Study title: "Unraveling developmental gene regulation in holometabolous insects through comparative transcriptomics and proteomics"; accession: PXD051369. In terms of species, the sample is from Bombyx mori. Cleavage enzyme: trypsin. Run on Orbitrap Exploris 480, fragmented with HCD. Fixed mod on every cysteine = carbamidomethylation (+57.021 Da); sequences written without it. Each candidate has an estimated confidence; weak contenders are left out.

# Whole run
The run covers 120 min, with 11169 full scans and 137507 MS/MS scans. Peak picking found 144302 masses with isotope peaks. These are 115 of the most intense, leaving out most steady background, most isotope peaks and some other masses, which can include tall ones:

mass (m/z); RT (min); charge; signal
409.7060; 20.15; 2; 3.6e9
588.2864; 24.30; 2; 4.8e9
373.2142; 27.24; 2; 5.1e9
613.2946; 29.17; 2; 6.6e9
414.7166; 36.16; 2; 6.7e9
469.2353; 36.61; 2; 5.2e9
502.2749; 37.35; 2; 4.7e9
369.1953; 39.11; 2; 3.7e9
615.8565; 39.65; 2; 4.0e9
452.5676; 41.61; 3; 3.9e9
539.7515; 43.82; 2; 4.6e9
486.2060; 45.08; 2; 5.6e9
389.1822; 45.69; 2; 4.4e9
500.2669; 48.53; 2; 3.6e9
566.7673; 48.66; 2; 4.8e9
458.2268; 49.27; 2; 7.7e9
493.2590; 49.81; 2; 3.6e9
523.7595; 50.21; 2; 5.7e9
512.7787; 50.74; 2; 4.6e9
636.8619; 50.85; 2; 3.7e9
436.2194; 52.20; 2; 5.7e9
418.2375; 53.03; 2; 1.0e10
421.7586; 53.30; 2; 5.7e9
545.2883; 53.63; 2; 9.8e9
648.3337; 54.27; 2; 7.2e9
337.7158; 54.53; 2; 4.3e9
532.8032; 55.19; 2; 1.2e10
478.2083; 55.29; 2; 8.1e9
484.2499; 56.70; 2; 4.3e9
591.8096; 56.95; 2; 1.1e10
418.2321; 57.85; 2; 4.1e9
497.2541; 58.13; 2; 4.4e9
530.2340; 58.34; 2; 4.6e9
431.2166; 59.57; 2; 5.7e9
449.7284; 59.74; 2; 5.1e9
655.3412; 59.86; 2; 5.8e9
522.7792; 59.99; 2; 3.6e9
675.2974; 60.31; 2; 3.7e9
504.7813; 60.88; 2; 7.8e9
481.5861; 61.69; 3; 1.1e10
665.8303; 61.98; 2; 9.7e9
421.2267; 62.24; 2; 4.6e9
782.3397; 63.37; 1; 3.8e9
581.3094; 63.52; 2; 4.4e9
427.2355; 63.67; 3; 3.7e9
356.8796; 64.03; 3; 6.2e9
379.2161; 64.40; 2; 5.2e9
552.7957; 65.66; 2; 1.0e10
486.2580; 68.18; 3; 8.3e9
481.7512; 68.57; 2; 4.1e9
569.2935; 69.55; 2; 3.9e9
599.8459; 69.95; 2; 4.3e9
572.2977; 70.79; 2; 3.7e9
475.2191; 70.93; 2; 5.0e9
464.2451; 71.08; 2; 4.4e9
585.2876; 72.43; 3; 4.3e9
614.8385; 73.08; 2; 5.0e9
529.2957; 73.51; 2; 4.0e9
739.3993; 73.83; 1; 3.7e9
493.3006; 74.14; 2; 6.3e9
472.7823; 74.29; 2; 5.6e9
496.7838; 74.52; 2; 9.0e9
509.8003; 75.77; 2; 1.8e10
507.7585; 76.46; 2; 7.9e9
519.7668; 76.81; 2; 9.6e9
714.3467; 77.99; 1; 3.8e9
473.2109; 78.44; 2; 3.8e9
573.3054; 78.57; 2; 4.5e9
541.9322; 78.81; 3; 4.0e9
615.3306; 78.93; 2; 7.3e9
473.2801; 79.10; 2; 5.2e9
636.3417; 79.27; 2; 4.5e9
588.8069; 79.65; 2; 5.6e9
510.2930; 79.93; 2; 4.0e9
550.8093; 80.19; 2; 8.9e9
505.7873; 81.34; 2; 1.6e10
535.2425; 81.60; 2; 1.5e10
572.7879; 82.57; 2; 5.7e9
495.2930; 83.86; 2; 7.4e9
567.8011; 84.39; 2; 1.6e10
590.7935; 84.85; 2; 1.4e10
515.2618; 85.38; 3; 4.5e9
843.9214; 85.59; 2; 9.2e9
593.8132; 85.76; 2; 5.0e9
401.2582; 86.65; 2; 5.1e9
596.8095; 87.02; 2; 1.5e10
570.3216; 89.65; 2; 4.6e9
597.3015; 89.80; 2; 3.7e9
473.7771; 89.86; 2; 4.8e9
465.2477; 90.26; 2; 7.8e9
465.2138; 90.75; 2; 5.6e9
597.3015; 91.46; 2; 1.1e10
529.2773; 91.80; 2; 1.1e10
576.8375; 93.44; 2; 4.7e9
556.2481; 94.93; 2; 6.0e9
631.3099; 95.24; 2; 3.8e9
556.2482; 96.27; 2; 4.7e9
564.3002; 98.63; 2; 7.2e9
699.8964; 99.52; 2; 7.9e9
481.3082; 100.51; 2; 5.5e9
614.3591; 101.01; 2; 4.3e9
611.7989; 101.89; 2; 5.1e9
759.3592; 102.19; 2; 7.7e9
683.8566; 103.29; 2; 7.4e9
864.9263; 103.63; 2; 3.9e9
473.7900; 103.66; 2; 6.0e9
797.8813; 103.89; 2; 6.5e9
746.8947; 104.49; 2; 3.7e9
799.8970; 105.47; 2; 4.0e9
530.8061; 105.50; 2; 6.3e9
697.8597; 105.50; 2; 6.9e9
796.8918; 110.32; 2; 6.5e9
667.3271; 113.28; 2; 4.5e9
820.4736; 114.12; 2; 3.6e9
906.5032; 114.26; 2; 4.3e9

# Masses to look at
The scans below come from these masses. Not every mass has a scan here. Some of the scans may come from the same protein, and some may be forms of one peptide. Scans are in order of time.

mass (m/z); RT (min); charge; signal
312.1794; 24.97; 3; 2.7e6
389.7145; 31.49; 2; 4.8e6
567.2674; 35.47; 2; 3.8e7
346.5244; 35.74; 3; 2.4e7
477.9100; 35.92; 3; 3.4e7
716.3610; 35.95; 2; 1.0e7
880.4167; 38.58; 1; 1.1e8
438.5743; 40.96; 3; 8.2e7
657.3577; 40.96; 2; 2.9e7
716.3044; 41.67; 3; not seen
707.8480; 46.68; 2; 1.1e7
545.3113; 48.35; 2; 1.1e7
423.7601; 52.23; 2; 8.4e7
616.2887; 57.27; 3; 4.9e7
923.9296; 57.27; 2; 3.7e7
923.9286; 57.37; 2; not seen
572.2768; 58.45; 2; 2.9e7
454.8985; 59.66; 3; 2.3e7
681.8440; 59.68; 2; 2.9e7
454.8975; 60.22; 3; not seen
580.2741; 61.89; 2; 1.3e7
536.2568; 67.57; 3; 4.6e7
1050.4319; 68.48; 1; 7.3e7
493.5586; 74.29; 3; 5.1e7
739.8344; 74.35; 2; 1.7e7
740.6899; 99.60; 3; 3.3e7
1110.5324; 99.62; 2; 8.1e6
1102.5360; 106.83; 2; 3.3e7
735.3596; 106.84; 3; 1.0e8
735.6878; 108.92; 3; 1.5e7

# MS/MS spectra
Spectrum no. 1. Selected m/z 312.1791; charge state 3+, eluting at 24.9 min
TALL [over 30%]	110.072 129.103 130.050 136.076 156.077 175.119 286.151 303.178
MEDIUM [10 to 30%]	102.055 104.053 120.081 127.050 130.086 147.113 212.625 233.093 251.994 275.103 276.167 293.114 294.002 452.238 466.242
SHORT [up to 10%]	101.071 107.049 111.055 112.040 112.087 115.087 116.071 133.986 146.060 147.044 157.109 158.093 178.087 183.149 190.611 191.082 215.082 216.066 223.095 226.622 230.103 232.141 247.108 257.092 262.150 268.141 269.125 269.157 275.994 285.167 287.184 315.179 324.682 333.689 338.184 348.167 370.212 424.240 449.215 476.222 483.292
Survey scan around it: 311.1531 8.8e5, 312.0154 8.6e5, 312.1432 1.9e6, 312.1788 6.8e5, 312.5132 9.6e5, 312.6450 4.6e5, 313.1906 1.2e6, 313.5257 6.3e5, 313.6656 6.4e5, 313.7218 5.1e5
Explained peaks: 156.077 y1 +H, 370.212 y3 +TL, 483.292 y4 +L, 315.179 b3 +RGT, 158.093 b3^2, 452.238 b4 +H, 226.622 b4^2, 333.689 b6^2 +LT, 324.682 b6-H2O^2, 287.184 a3, 424.240 a4, 110.072 immonium H, 112.087 immonium R-NH3
Top hit: RGTHLTLH (prob. 50%)

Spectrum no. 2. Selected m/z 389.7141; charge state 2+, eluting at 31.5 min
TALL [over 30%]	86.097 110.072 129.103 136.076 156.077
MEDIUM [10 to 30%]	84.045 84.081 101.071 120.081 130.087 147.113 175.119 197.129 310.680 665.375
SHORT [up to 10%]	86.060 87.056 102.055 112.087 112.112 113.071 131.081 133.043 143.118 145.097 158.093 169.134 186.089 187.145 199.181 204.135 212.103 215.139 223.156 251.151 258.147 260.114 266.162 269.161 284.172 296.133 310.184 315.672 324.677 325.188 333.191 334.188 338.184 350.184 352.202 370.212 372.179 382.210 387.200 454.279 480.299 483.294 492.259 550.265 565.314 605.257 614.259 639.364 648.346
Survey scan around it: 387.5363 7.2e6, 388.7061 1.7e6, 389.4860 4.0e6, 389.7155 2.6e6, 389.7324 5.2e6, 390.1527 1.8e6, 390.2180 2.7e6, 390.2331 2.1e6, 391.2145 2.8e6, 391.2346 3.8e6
Explained peaks: 156.077 y1 +H, 269.161 y2 +L, 370.212 y3 +T, 483.294 y4 +L, 310.680 y5^2 +H, 296.133 b3 +GTH, 251.151 y2-H2O, 352.202 y3-H2O, 492.259 b5-H2O, 131.081 a2, 86.097 immonium L/I, 110.072 immonium H
Top hit: GTHLTLH (prob. 95%)

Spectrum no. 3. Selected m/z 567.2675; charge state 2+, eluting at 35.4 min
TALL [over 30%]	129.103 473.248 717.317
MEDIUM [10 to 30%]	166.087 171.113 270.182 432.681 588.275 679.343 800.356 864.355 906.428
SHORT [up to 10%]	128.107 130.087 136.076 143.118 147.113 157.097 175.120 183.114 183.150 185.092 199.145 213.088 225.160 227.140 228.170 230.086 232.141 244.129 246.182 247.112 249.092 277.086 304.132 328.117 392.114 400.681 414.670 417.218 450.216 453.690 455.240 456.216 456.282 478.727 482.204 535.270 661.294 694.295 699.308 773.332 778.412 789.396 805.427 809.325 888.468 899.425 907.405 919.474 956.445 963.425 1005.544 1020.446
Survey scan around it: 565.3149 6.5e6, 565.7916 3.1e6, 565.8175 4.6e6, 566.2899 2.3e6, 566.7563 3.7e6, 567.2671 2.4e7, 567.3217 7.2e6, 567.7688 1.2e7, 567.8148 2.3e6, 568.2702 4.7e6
Explained peaks: 175.120 y1 +R, 473.248 y4 +PSN, 588.275 y5 +D, 717.317 y6 +E, 864.355 y7 +M(ox), 432.681 y7^2, 963.425 y8 +V, 1020.446 y9 +G, 171.113 b2 +LG, 270.182 b3 +V, 417.218 b4 +M(ox), 661.294 b6 +ED, 455.240 y4-H2O, 699.308 y6-H2O, 800.356 y7-CH4SO, 400.681 y7-CH4SO^2, 899.425 y8-CH4SO, 956.445 y9-CH4SO, 143.118 a2, 535.270 parent-CH4SO^2, 129.103 int(GV-CO), 157.097 int(GV), 185.092 int(PS), 213.088 int(DP), 247.112 int(VM(ox)), 249.092 int(M(ox)E-CO), 277.086 int(M(ox)E), 304.132 int(GVM(ox)), 392.114 int(M(ox)ED)
Top hit: LGVM(ox)EDPSNR (prob. 99%)
Likely also present: KVTNSMAGVVK (2+), giving 147.113 y1, 228.170 b2, 246.182 y2, 789.396 b8, 805.427 y8, 888.468 b9, 1005.544 y10

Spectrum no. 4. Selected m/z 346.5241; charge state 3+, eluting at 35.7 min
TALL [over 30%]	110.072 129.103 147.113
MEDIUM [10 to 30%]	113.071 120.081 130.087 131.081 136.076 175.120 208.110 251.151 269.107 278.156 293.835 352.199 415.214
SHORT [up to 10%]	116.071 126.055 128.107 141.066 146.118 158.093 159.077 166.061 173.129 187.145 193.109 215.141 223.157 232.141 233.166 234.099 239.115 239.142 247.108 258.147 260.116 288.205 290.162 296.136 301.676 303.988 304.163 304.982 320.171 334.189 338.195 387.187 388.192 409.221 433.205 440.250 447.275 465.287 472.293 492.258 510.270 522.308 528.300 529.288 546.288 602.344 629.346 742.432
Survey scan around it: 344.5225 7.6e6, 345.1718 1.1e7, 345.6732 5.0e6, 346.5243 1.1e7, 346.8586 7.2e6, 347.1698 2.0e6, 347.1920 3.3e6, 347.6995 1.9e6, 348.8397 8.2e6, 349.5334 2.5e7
Relative to scan 2, this peptide measures about 259.14 Da heavier. Recurring here: that scan's b3. Moved by the same mass, divided by the ion's charge: that scan's y1 to 415.214 (y3 here), y2 to 528.300 (y4 here), y3 to 629.346 (y5 here), y4 to 742.432 (y6 here), y5^2 to 440.250 (y7^2 here).
Explained peaks: 147.113 y1 +K, 278.156 y2 +M, 415.214 y3 +H, 208.110 y3^2, 528.300 y4 +L, 629.346 y5 +T, 742.432 y6 +L, 440.250 y7^2 +H, 293.835 y7^3, 159.077 b2 +GT, 296.136 b3 +H, 409.221 b4 +L, 510.270 b5 +T, 129.103 y1-H2O, 130.087 y1-NH3, 141.066 b2-H2O, 492.258 b5-H2O, 131.081 a2, 187.145 int(LT-CO), 215.141 int(LT), 223.157 int(HL-CO), 239.115 int(TH), 251.151 int(HL), 269.107 int(HM), 334.189 int(THL-H2O), 352.199 int(THL), 465.287 int(HLTL), 110.072 immonium H
Top hit: GTHLTLHMK (prob. 99%)

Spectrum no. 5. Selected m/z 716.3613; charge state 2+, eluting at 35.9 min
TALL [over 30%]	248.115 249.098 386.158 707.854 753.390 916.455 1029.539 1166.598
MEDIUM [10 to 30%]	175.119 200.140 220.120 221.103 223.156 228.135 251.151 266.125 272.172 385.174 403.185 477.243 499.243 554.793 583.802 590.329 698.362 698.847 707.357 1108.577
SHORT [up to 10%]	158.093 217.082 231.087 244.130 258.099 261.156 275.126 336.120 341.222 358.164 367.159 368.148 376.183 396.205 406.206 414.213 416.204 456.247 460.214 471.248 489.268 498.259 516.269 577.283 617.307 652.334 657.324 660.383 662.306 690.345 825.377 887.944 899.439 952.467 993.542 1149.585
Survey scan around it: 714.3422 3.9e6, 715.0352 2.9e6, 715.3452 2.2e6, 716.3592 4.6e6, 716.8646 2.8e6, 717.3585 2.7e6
Explained peaks: 175.119 y1 +R, 406.206 y4 +GSS, 477.243 y5 +A, 590.329 y6 +I, 753.390 y7 +Y, 916.455 y8 +Y, 1029.539 y9 +I, 1166.598 y10 +H, 583.802 y10^2, 652.334 y11^2 +H, 266.125 b2 +QH, 403.185 b3 +H, 516.269 b4 +I, 158.093 y1-NH3, 460.214 y5-NH3, 248.115 b2-H2O, 249.098 b2-NH3, 385.174 b3-H2O, 386.158 b3-NH3, 498.259 b4-H2O, 499.243 b4-NH3, 662.306 b5-NH3, 825.377 b6-NH3, 707.357 parent-H2O^2, 707.854 parent-NH3^2, 223.156 int(HI-CO), 251.151 int(HI), 275.126 int(HH), 414.213 int(HIY)
Top hit: QHHIYYIAGSSR (prob. 99%)

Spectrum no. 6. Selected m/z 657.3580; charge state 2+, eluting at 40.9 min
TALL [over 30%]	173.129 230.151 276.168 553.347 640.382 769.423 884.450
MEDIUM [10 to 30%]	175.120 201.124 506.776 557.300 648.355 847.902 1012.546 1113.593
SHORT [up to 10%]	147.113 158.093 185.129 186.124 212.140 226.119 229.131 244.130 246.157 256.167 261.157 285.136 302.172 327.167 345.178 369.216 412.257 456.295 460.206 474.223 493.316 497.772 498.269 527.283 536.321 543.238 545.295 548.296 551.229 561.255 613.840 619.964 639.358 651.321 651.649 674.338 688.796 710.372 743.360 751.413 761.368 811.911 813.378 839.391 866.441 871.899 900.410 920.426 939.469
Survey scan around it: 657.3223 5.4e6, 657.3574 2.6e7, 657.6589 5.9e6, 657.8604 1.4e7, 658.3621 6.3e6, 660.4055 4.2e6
Explained peaks: 175.120 y1 +R, 246.157 y2 +A, 456.295 y4 +PL, 553.347 y5 +P, 640.382 y6 +S, 769.423 y7 +E, 884.450 y8 +D, 1012.546 y9 +K, 506.776 y9^2, 1113.593 y10 +T, 557.300 y10^2, 613.840 y11^2 +L, 201.124 b2 +SL, 302.172 b3 +T, 545.295 b5 +KD, 674.338 b6 +E, 761.368 b7 +S, 158.093 y1-NH3, 229.131 y2-NH3, 536.321 y5-NH3, 751.413 y7-H2O, 866.441 y8-H2O, 497.772 y9-H2O^2, 548.296 y10-H2O^2, 412.257 b4-H2O, 527.283 b5-H2O, 743.360 b7-H2O, 173.129 a2, 648.355 parent-H2O^2, 185.129 int(LA), 212.140 int(TK-H2O), 230.151 int(TK), 244.130 int(KD), 327.167 int(TKD-H2O), 345.178 int(TKD), 460.206 int(KDES), 474.223 int(TKDE)
Top hit: SLTKDESPPLAR (prob. 99%)

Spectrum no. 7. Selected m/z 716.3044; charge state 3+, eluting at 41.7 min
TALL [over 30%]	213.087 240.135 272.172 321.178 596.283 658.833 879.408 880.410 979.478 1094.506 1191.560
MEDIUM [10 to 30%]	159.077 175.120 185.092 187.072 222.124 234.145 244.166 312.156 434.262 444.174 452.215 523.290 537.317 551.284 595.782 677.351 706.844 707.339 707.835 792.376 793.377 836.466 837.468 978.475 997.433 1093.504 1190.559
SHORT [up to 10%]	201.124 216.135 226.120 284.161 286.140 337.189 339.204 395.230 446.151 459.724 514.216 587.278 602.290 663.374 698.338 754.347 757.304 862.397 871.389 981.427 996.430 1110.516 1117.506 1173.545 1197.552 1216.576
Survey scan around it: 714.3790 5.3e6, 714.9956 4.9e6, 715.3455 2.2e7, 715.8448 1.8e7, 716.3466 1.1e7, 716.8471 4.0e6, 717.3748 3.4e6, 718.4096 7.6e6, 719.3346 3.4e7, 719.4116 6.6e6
Explained peaks: 244.166 y2 +PK, 1117.506 y10, 1216.576 y11 +V, 187.072 b2 +DA, 159.077 a2
Top hit: DAEGDEDAQVEDAKDDAEPK (prob. 60%)

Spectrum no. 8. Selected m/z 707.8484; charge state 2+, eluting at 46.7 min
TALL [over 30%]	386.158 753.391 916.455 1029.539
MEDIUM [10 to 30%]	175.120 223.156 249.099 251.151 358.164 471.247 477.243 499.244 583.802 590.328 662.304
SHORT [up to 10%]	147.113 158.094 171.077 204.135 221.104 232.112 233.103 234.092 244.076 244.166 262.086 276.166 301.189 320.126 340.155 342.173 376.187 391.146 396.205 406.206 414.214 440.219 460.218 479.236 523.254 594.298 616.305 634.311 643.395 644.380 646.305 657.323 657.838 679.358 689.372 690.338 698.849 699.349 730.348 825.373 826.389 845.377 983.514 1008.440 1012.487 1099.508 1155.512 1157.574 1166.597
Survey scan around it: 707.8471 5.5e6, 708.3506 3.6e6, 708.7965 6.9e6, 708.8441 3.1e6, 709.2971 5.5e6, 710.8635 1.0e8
Compared with scan 5, the neutral mass is about 17.03 Da lighter. Shared peaks include that scan's y4, y5, y6, y7, y8, y9, y10 and y10^2. Moved by the same mass: that scan's b2 to 249.099, b3 to 386.158, b4 to 499.244.
Explained peaks: 175.120 y1 +R, 406.206 y4 +GSS, 477.243 y5 +A, 590.328 y6 +I, 753.391 y7 +Y, 916.455 y8 +Y, 1029.539 y9 +I, 1166.597 y10 +H, 583.802 y10^2, 249.099 b2 +(pyro)-QH, 386.158 b3 +H, 499.244 b4 +I, 662.304 b5 +Y, 825.373 b6 +Y, 158.094 y1-NH3, 460.218 y5-NH3, 221.104 a2, 358.164 a3, 471.247 a4, 634.311 a5, 698.849 parent-H2O^2, 223.156 int(HI-CO), 251.151 int(HI), 414.214 int(HIY), 440.219 int(IYY), 699.349 parent-H2O^2 isotope
Top hit: (pyro)-QHHIYYIAGSSR (prob. 99%)
Likely also present: CTFYDNTEGGPR (2+), giving 262.086 b2, 616.305 y6, 730.348 y7, 845.377 y8, 1008.440 y9, 1155.512 y10

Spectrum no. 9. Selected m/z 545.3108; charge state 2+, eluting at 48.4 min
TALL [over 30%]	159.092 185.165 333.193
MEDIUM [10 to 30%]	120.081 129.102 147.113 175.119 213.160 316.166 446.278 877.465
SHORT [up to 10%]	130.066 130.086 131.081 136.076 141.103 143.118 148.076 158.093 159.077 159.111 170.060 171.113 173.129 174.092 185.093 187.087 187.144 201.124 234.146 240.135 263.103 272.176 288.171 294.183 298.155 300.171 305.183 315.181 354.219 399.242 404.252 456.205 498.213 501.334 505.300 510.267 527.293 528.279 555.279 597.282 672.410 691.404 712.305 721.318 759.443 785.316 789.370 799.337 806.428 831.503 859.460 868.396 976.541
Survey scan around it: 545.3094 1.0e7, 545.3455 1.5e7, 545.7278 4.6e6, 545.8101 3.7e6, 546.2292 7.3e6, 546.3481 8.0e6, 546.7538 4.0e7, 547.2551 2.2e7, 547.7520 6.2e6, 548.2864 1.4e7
Explained peaks: 147.113 y1 +K, 234.146 y2 +S, 305.183 y3 +A, 404.252 y4 +V, 505.300 y5 +T, 691.404 y7 +SV, 806.428 y8 +D, 877.465 y9 +A, 976.541 y10 +V, 213.160 b2 +LV, 129.102 y1-H2O, 130.086 y1-NH3, 859.460 y9-H2O, 185.165 a2
Top hit: LVADSVTVASK (prob. 99%)

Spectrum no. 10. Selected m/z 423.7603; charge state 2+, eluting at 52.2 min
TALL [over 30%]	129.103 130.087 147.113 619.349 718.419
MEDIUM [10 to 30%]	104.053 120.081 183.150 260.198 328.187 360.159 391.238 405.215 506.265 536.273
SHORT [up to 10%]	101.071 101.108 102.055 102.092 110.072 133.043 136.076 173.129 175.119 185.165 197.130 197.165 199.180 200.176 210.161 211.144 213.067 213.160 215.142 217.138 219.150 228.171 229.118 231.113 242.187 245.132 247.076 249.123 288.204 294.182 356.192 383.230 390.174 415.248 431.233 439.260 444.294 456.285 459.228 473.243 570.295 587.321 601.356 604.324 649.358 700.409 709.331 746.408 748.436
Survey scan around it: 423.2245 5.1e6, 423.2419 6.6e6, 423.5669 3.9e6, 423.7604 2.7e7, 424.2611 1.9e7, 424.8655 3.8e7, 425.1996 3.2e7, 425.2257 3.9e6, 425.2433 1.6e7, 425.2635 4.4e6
Explained peaks: 147.113 y1 +K, 260.198 y2 +L, 391.238 y3 +M, 506.265 y4 +D, 619.349 y5 +L, 718.419 y6 +V, 228.171 b2 +KV, 456.285 b4 +LD, 587.321 b5 +M, 700.409 b6 +L, 129.103 y1-H2O, 130.087 y1-NH3, 242.187 y2-H2O, 210.161 b2-H2O, 211.144 b2-NH3, 439.260 b4-NH3, 570.295 b5-NH3, 101.108 a1, 200.176 a2, 415.248 parent-NH3^2, 185.165 int(VL-CO), 213.160 int(VL), 217.138 int(ML-CO), 229.118 int(LD), 245.132 int(ML), 247.076 int(DM), 328.187 int(VLD), 360.159 int(LDM), 459.228 int(VLDM), 473.243 int(LDML), 104.053 immonium M
Top hit: KVLDMLK (prob. 99%)

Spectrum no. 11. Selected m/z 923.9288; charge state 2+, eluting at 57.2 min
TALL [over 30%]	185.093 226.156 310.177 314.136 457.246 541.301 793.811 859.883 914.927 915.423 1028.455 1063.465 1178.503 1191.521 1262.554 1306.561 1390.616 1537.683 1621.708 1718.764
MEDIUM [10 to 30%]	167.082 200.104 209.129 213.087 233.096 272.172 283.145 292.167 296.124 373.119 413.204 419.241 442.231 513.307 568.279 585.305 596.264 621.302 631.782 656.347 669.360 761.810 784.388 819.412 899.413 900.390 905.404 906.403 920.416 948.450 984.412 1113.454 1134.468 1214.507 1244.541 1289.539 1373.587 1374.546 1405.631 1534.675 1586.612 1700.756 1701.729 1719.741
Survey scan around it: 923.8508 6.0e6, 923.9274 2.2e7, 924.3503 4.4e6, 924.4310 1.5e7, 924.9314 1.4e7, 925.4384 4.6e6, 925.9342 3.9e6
Explained peaks: 310.177 y2 +YK, 457.246 y3 +F, 585.305 y4 +Q, 656.347 y5 +A, 819.412 y6 +Y, 948.450 y7 +E, 1178.503 y9 +DD, 1306.561 y10 +Q, 1405.631 y11 +V, 1534.675 y12 +E, 1621.708 y13 +S, 1718.764 y14 +P, 859.883 y14^2, 226.156 b2 +KP, 442.231 b4 +SE, 541.301 b5 +V, 669.360 b6 +Q, 784.388 b7 +D, 899.413 b8 +D, 1028.455 b9 +E, 1191.521 b10 +Y, 596.264 b10^2, 1262.554 b11 +A, 631.782 b11^2, 1390.616 b12 +Q, 1537.683 b13 +F, 1700.756 b14 +Y, 292.167 y2-H2O, 568.279 y4-NH3, 1289.539 y10-NH3, 1701.729 y14-NH3, 209.129 b2-NH3, 1244.541 b11-H2O, 1373.587 b12-NH3, 513.307 a5, 914.927 parent-H2O^2, 915.423 parent-NH3^2, 167.082 int(PS-H2O), 185.093 int(PS), 200.104 int(AQ), 296.124 int(PSE-H2O), 314.136 int(PSE), 413.204 int(PSEV)
Top hit: KPSEVQDDEYAQFYK (prob. 99%)
Likely also present: EMPDCTESEM(ox)SDFPR (2+), giving 272.172 y2, 419.241 y3, 621.302 y5, 984.412 y8, 1113.454 y9, 1214.507 y10, 1586.612 y13

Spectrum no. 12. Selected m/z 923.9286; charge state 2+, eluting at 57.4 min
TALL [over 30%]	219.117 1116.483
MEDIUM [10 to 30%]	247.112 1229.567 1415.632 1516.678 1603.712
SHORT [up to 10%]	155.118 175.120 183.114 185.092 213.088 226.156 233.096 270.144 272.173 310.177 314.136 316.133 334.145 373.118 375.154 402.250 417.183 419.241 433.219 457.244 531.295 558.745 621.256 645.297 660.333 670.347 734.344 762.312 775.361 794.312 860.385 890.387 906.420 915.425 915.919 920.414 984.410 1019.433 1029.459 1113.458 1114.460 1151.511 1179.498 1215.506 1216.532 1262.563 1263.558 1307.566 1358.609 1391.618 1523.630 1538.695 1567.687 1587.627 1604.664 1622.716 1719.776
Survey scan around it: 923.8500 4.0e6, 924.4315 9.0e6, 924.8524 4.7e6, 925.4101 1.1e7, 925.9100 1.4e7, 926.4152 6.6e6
Same precursor as scan 11 and at about the same time. Recurring here: scan 11's b2, b11, y2 and y3.
Explained peaks: 310.177 y2 +YK, 457.244 y3 +F, 226.156 b2 +KP, 1262.563 b11, 1516.678 y12-H2O, 1603.712 y13-H2O, 1604.664 y13-NH3, 915.425 parent-NH3^2, 915.919 parent-NH3^2 isotope
Top hit: KPSEVQDDEYAQFYK (prob. 90%)

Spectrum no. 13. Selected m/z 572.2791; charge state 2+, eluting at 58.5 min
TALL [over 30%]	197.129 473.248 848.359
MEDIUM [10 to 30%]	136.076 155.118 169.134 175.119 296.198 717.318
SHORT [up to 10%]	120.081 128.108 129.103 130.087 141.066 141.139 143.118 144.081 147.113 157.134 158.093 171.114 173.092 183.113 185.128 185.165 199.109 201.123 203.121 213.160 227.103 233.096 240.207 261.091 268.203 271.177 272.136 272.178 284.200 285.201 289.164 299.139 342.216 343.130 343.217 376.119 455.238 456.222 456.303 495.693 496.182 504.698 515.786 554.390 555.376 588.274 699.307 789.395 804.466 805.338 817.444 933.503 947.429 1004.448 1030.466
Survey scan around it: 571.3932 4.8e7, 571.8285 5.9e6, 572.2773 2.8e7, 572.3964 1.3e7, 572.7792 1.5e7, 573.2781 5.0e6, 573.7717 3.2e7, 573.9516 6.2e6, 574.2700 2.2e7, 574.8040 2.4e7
Relative to scan 3, this peptide measures about 10.02 Da heavier. Shared peaks include scan 3's y1, y4, y5 and y6.
Explained peaks: 175.119 y1 +R, 289.164 y2 +N, 473.248 y4 +PS, 588.274 y5 +D, 717.318 y6 +E, 848.359 y7 +M, 947.429 y8 +V, 1004.448 y9 +G, 197.129 b2 +(+26)-LG, 296.198 b3 +V, 158.093 y1-NH3, 272.136 y2-NH3, 455.238 y4-H2O, 456.222 y4-NH3, 699.307 y6-H2O, 169.134 a2, 268.203 a3, 233.096 int(ME-CO), 261.091 int(ME), 376.119 int(MED)
Top hit: (+26)-LGVMEDPSNR (prob. 85%)

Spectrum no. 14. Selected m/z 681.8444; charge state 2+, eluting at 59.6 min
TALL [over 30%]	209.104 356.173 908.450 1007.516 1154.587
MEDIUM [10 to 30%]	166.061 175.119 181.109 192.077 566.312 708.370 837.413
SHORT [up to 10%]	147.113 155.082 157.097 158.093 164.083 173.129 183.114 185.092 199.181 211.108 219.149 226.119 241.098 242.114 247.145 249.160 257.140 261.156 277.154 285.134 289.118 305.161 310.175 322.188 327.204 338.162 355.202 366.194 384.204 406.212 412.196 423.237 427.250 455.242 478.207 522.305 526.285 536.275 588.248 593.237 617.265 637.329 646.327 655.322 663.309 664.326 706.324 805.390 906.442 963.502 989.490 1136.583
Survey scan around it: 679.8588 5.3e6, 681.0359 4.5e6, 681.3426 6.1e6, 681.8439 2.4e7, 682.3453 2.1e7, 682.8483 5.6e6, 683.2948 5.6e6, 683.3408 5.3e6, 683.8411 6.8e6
Explained peaks: 175.119 y1 +R, 322.188 y2 +F, 423.237 y3 +T, 522.305 y4 +V, 708.370 y6 +GE, 837.413 y7 +E, 908.450 y8 +A, 1007.516 y9 +V, 1154.587 y10 +F, 646.327 y11^2 +H, 209.104 b2 +AH, 356.173 b3 +F, 455.242 b4 +V, 655.322 b6 +AE, 158.093 y1-NH3, 305.161 y2-NH3, 406.212 y3-NH3, 1136.583 y10-H2O, 338.162 b3-H2O, 412.196 b8-H2O^2, 181.109 a2, 219.149 int(FV-CO), 247.145 int(FV), 257.140 int(HF-CO), 285.134 int(HF), 384.204 int(HFV)
Top hit: AHFVAEGEVTFR (prob. 99%)

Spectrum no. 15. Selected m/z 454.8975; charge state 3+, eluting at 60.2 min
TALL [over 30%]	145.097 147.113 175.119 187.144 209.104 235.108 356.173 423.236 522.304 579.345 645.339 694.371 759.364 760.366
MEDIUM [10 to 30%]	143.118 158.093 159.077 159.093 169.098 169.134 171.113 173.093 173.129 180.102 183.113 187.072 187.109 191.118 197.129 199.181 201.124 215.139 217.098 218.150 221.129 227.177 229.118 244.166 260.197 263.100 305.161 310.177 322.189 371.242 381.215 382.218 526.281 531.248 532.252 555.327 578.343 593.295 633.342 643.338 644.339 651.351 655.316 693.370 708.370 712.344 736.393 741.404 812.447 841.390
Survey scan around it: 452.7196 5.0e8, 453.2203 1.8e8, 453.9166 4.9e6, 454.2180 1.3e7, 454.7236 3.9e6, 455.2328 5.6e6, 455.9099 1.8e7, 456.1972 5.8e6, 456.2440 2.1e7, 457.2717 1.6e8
The same neutral mass as scan 14, in a different charge state. Recurring here: that scan's b2, b3, b6, y1, y2, y3, y4 and y6.
Explained peaks: 175.119 y1 +R, 322.189 y2 +F, 423.236 y3 +T, 522.304 y4 +V, 651.351 y5 +E, 708.370 y6 +G, 209.104 b2 +AH, 356.173 b3 +F, 526.281 b5 +VA, 655.316 b6 +E, 712.344 b7 +G, 841.390 b8 +E, 158.093 y1-NH3, 305.161 y2-NH3, 633.342 y5-H2O
Top hit: AHFVAEGEVTFR (prob. 99%)

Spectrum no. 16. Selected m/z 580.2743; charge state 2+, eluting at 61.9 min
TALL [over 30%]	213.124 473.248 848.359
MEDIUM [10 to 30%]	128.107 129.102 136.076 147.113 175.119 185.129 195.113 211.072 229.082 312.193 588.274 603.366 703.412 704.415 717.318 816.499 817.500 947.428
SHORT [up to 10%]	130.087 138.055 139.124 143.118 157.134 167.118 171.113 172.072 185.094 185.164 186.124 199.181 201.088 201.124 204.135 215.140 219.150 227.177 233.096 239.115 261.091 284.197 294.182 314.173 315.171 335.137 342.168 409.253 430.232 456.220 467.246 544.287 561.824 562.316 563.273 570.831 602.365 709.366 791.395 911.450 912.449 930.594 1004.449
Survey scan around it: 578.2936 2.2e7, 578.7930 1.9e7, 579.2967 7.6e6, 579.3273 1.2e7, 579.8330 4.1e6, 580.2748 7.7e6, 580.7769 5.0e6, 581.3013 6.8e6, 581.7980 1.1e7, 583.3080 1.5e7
Against scan 13, this peptide measures about 15.99 Da heavier. Recurring here: scan 13's y1, y4, y5, y6, y7, y8 and y9. Moved by the same mass: that scan's b2 to 213.124, b3 to 312.193.
Explained peaks: 175.119 y1 +R, 473.248 y4 +PSN, 588.274 y5 +D, 717.318 y6 +E, 848.359 y7 +M, 947.428 y8 +V, 1004.449 y9 +G, 213.124 b2 +(ac)-LG, 312.193 b3 +V, 456.220 y4-NH3, 195.113 b2-H2O, 294.182 b3-H2O, 128.107 a1, 185.129 a2, 284.197 a3, 185.094 int(PS), 233.096 int(ME-CO), 261.091 int(ME)
Top hit: (ac)-LGVMEDPSNR (prob. 85%)

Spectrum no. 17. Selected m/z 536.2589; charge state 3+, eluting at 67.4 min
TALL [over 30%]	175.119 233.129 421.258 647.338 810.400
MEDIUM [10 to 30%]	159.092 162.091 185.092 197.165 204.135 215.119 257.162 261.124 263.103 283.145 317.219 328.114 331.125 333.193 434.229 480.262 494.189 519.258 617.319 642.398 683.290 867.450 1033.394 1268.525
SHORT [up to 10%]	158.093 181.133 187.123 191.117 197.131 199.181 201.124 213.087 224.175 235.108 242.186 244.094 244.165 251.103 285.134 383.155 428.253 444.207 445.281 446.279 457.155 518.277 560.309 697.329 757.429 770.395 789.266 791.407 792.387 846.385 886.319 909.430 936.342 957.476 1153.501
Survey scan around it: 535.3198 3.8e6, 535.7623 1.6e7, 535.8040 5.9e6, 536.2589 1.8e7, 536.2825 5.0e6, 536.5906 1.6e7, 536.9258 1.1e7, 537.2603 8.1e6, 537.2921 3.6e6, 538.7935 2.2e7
Explained peaks: 333.193 y2 +WK, 480.262 y3 +F, 617.319 y4 +H, 909.430 y6 +YE, 1153.501 y8 +DE, 1268.525 y9 +D, 683.290 y10^2 +P, 242.186 b2 +KI, 224.175 b2-H2O, 159.092 immonium W
Top hit: KIPDDEYEHFWK (prob. 90%)

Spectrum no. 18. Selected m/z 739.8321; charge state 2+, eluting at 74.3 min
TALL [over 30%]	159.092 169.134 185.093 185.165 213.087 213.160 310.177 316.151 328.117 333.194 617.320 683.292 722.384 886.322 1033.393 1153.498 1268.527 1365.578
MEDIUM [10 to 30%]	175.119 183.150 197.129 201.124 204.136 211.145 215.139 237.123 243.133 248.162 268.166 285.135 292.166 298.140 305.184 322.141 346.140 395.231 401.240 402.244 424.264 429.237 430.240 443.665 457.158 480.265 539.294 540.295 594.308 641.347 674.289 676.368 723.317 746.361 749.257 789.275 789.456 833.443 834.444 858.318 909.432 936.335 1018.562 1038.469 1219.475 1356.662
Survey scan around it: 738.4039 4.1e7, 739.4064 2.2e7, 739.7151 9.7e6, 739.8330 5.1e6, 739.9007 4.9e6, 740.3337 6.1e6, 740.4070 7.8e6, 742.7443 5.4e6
Compared with scan 17, this peptide measures about 128.11 Da lighter. The peaks in common include scan 17's y2, y3, y4, y6, y8, y9 and y10^2.
Explained peaks: 333.194 y2 +WK, 480.265 y3 +F, 617.320 y4 +H, 746.361 y5 +E, 909.432 y6 +Y, 1038.469 y7 +E, 1153.498 y8 +D, 1268.527 y9 +D, 1365.578 y10 +P, 683.292 y10^2, 211.145 b2 +IP, 674.289 y10-H2O^2, 183.150 a2, 328.117 int(PDD), 457.158 int(PDDE), 159.092 immonium W
Top hit: IPDDEYEHFWK (prob. 99%)

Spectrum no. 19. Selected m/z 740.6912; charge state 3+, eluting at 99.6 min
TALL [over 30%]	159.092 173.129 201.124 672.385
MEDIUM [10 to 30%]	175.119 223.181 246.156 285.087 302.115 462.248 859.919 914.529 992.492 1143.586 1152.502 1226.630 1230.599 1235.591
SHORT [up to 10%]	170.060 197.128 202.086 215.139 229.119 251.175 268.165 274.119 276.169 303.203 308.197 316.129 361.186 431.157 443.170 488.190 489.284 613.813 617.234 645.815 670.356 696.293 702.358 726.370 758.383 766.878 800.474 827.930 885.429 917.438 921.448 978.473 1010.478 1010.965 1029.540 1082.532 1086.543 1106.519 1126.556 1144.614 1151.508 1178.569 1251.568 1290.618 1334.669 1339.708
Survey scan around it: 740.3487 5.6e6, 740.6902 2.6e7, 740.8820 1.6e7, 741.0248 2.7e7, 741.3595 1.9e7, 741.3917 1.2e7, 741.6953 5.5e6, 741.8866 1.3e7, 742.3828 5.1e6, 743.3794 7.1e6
Explained peaks: 175.119 y1 +R, 276.169 y2 +T, 462.248 y3 +W, 672.385 y5 +PI, 800.474 y6 +K, 914.529 y7 +N, 1029.540 y8 +D, 1143.586 y9 +N, 1290.618 y10 +M(ox), 645.815 y10^2, 702.358 y11^2 +L, 766.878 y12^2 +E, 859.919 y13^2 +W, 917.438 y14^2 +D, 1010.478 y15^2 +W, 201.124 b2 +TV, 1126.556 y9-NH3, 1226.630 y10-CH4SO, 613.813 y10-CH4SO^2, 1339.708 y11-CH4SO, 670.356 y11-CH4SO^2, 885.429 y14-CH4SO^2, 978.473 y15-CH4SO^2, 173.129 a2, 274.119 int(WD-CO), 302.115 int(WD), 316.129 int(WE), 431.157 int(DWE), 488.190 int(WDW), 617.234 int(WDWE), 159.092 immonium W
Top hit: TVWDWELM(ox)NDNKPIWTR (prob. 99%)

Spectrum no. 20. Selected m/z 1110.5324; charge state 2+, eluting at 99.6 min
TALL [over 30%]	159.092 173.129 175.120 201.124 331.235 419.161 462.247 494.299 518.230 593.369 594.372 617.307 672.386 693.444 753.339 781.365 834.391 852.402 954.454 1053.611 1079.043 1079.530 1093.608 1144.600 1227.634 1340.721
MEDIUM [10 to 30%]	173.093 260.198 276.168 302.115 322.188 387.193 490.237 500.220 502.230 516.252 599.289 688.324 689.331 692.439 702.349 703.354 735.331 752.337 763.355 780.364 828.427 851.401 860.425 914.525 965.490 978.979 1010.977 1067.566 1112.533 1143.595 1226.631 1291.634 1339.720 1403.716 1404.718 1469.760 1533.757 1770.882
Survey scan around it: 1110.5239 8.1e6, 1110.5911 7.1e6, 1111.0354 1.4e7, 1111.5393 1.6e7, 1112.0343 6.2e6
The same neutral mass as scan 19, at another charge and at about the same time. The peaks in common include scan 19's b2, y1, y2, y3, y5, y7 and y9.
Explained peaks: 175.120 y1 +R, 276.168 y2 +T, 462.247 y3 +W, 672.386 y5 +PI, 914.525 y7 +NK, 1143.595 y9 +ND, 1403.716 y11 +LM(ox), 201.124 b2 +TV, 502.230 b4 +WD, 1226.631 y10-CH4SO, 1339.720 y11-CH4SO, 173.129 a2, 159.092 immonium W, 1144.600 y9 isotope, 1227.634 y10-CH4SO isotope, 1404.718 y11 isotope
Top hit: TVWDWELM(ox)NDNKPIWTR (prob. 99%)

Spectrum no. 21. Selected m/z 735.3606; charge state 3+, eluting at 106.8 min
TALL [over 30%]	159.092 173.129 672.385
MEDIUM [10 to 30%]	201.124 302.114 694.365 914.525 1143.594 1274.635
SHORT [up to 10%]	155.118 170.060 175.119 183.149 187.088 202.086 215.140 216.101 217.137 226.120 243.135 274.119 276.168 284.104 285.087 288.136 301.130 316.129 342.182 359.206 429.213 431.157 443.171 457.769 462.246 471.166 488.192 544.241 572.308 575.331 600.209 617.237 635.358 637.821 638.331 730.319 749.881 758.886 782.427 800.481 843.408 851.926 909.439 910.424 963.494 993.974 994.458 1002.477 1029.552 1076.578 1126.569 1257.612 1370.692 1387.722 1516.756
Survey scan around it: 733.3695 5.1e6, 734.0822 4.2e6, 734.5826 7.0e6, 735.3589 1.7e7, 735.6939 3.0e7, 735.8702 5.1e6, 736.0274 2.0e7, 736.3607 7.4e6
Relative to scan 20, this peptide measures about 15.99 Da lighter. Recurring here: scan 20's b2, y1, y2, y3, y5, y7 and y9. Moved by the same mass: that scan's y11 to 1387.722.
Explained peaks: 175.119 y1 +R, 276.168 y2 +T, 462.246 y3 +W, 575.331 y4 +I, 672.385 y5 +P, 800.481 y6 +K, 914.525 y7 +N, 457.769 y7^2, 1029.552 y8 +D, 1143.594 y9 +N, 1274.635 y10 +M, 637.821 y10^2, 1387.722 y11 +L, 694.365 y11^2, 1516.756 y12 +E, 758.886 y12^2, 851.926 y13^2 +W, 909.439 y14^2 +D, 1002.477 y15^2 +W, 201.124 b2 +TV, 1126.569 y9-NH3, 1257.612 y10-NH3, 1370.692 y11-NH3, 749.881 y12-H2O^2, 843.408 y13-NH3^2, 993.974 y15-NH3^2, 173.129 a2, 359.206 a3, 215.140 int(EL-CO), 243.135 int(EL), 274.119 int(WD-CO), 288.136 int(WT), 302.114 int(WD), 316.129 int(WE), 429.213 int(WEL), 431.157 int(DWE), 488.192 int(WDW), 544.241 int(DWEL), 617.237 int(WDWE), 159.092 immonium W
Top hit: TVWDWELMNDNKPIWTR (prob. 99%)

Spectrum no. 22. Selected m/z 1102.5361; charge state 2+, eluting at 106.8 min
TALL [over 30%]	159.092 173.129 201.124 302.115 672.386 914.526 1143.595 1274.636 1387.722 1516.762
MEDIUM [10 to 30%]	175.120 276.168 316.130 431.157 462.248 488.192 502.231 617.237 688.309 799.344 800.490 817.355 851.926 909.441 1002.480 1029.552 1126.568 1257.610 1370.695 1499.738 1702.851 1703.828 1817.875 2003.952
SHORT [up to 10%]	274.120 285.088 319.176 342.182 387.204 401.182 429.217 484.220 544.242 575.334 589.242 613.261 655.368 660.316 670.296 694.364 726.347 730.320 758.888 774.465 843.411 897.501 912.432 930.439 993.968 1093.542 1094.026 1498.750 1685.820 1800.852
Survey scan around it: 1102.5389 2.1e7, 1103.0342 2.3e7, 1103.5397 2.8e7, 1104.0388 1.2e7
Same neutral mass as scan 21, in a different charge state and at about the same time. Shared peaks include that scan's y10, y11, y11^2, y12, y12^2, y13^2, y14^2 and y15^2.
Explained peaks: 175.120 y1 +R, 276.168 y2 +T, 462.248 y3 +W, 575.334 y4 +I, 672.386 y5 +P, 914.526 y7 +NK, 1029.552 y8 +D, 1143.595 y9 +N, 1274.636 y10 +M, 1387.722 y11 +L, 694.364 y11^2, 1516.762 y12 +E, 758.888 y12^2, 1702.851 y13 +W, 851.926 y13^2, 1817.875 y14 +D, 909.441 y14^2, 2003.952 y15 +W, 1002.480 y15^2, 201.124 b2 +TV, 387.204 b3 +W, 502.231 b4 +D, 688.309 b5 +W, 817.355 b6 +E, 930.439 b7 +L, 897.501 y7-NH3, 1126.568 y9-NH3, 1257.610 y10-NH3, 1370.695 y11-NH3, 1498.750 y12-H2O, 1499.738 y12-NH3, 1685.820 y13-NH3, 843.411 y13-NH3^2, 1800.852 y14-NH3, 993.968 y15-NH3^2, 484.220 b4-H2O, 670.296 b5-H2O, 799.344 b6-H2O, 912.432 b7-H2O, 173.129 a2, 660.316 a5, 1093.542 parent-H2O^2, 1094.026 parent-NH3^2, 274.120 int(WD-CO), 302.115 int(WD), 316.130 int(WE), 401.182 int(VWD), 429.217 int(WEL), 431.157 int(DWE), 488.192 int(WDW), 544.242 int(DWEL), 617.237 int(WDWE), 159.092 immonium W
Top hit: TVWDWELMNDNKPIWTR (prob. 99%)

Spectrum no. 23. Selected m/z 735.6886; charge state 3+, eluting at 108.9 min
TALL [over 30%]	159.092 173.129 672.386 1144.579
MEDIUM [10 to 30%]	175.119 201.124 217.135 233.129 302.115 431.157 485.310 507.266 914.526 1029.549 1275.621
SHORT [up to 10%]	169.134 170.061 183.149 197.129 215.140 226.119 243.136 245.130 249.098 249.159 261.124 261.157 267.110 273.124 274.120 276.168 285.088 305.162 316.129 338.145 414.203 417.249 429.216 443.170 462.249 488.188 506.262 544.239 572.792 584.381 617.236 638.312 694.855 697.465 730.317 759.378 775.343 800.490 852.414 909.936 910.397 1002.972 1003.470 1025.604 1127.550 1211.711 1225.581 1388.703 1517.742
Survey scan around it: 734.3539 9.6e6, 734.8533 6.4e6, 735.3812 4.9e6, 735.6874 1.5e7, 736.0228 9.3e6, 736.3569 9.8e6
Compared with scan 21, the neutral mass is about 0.98 Da heavier. The peaks in common include that scan's b2, y1, y2, y3, y5, y7 and y8. Shifted by that mass, divided by the ion's charge: scan 21's y9 to 1144.579, y10 to 1275.621, y10^2 to 638.312, y11 to 1388.703, y11^2 to 694.855.
Explained peaks: 175.119 y1 +R, 276.168 y2 +T, 462.249 y3 +W, 672.386 y5 +PI, 914.526 y7 +NK, 1029.549 y8 +D, 1144.579 y9 +N(deam), 572.792 y9^2, 1275.621 y10 +M, 638.312 y10^2, 1388.703 y11 +L, 694.855 y11^2, 1517.742 y12 +E, 759.378 y12^2, 852.414 y13^2 +W, 909.936 y14^2 +D, 1002.972 y15^2 +W, 201.124 b2 +TV, 1127.550 y9-NH3, 173.129 a2, 215.140 int(EL-CO), 243.136 int(EL), 274.120 int(WD-CO), 302.115 int(WD), 316.129 int(WE), 429.216 int(WEL), 431.157 int(DWE), 544.239 int(DWEL), 617.236 int(WDWE), 159.092 immonium W, 1003.470 y15^2 isotope
Top hit: TVWDWELMN(deam)DNKPIWTR (prob. 99%)

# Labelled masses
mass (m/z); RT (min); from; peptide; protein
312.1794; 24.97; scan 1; RGTHLTLH (uncertain); Endoplasmin-like protein (H9U396), if the peptide is right
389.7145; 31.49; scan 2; GTHLTLH; Endoplasmin-like protein (H9U396)
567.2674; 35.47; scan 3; LGVM(ox)EDPSNR; Endoplasmin-like protein (H9U396)
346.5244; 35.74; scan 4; GTHLTLHMK; Endoplasmin-like protein (H9U396)
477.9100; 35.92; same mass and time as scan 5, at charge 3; QHHIYYIAGSSR; Endoplasmin-like protein (H9U396)
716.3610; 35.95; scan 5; QHHIYYIAGSSR; Endoplasmin-like protein (H9U396)
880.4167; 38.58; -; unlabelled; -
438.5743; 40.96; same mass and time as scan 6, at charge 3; SLTKDESPPLAR; Endoplasmin-like protein (H9U396)
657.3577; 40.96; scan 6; SLTKDESPPLAR; Endoplasmin-like protein (H9U396)
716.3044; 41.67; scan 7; DAEGDEDAQVEDAKDDAEPK (uncertain); Endoplasmin-like protein (H9U396), if the peptide is right
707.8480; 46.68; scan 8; (pyro)-QHHIYYIAGSSR; Endoplasmin-like protein (H9U396)
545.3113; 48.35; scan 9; LVADSVTVASK; Endoplasmin-like protein (H9U396)
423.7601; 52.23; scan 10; KVLDMLK; Endoplasmin-like protein (H9U396)
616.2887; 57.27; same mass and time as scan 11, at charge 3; KPSEVQDDEYAQFYK; Endoplasmin-like protein (H9U396)
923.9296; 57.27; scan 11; KPSEVQDDEYAQFYK; Endoplasmin-like protein (H9U396)
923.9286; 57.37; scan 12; KPSEVQDDEYAQFYK; Endoplasmin-like protein (H9U396)
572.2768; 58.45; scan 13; (+26)-LGVMEDPSNR; Endoplasmin-like protein (H9U396)
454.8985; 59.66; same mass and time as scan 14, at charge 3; AHFVAEGEVTFR; Endoplasmin-like protein (H9U396)
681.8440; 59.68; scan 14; AHFVAEGEVTFR; Endoplasmin-like protein (H9U396)
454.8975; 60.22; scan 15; AHFVAEGEVTFR; Endoplasmin-like protein (H9U396)
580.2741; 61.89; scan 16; (ac)-LGVMEDPSNR; Endoplasmin-like protein (H9U396)
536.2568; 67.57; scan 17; KIPDDEYEHFWK; Endoplasmin-like protein (H9U396)
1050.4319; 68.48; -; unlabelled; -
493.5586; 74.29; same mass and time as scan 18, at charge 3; IPDDEYEHFWK; Endoplasmin-like protein (H9U396)
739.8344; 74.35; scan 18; IPDDEYEHFWK; Endoplasmin-like protein (H9U396)
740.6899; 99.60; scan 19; TVWDWELM(ox)NDNKPIWTR; Endoplasmin-like protein (H9U396)
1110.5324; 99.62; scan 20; TVWDWELM(ox)NDNKPIWTR; Endoplasmin-like protein (H9U396)
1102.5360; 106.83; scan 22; TVWDWELMNDNKPIWTR; Endoplasmin-like protein (H9U396)
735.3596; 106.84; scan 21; TVWDWELMNDNKPIWTR; Endoplasmin-like protein (H9U396)
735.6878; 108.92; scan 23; TVWDWELMN(deam)DNKPIWTR; Endoplasmin-like protein (H9U396)

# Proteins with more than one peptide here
- Scans 2, 3, 4, 5, 6, 8, 9, 10, 11, 12, 13, 14, 15, 16, 17, 18, 19, 20, 21, 22 and 23: 12 peptides of Endoplasmin-like protein (101743498, H9U396). These scans cover residues 212-222, 252-260, 335-390, 472-490, 498-507 and 538-549 of its 810 residues. Scans 1 and 7 may belong here too.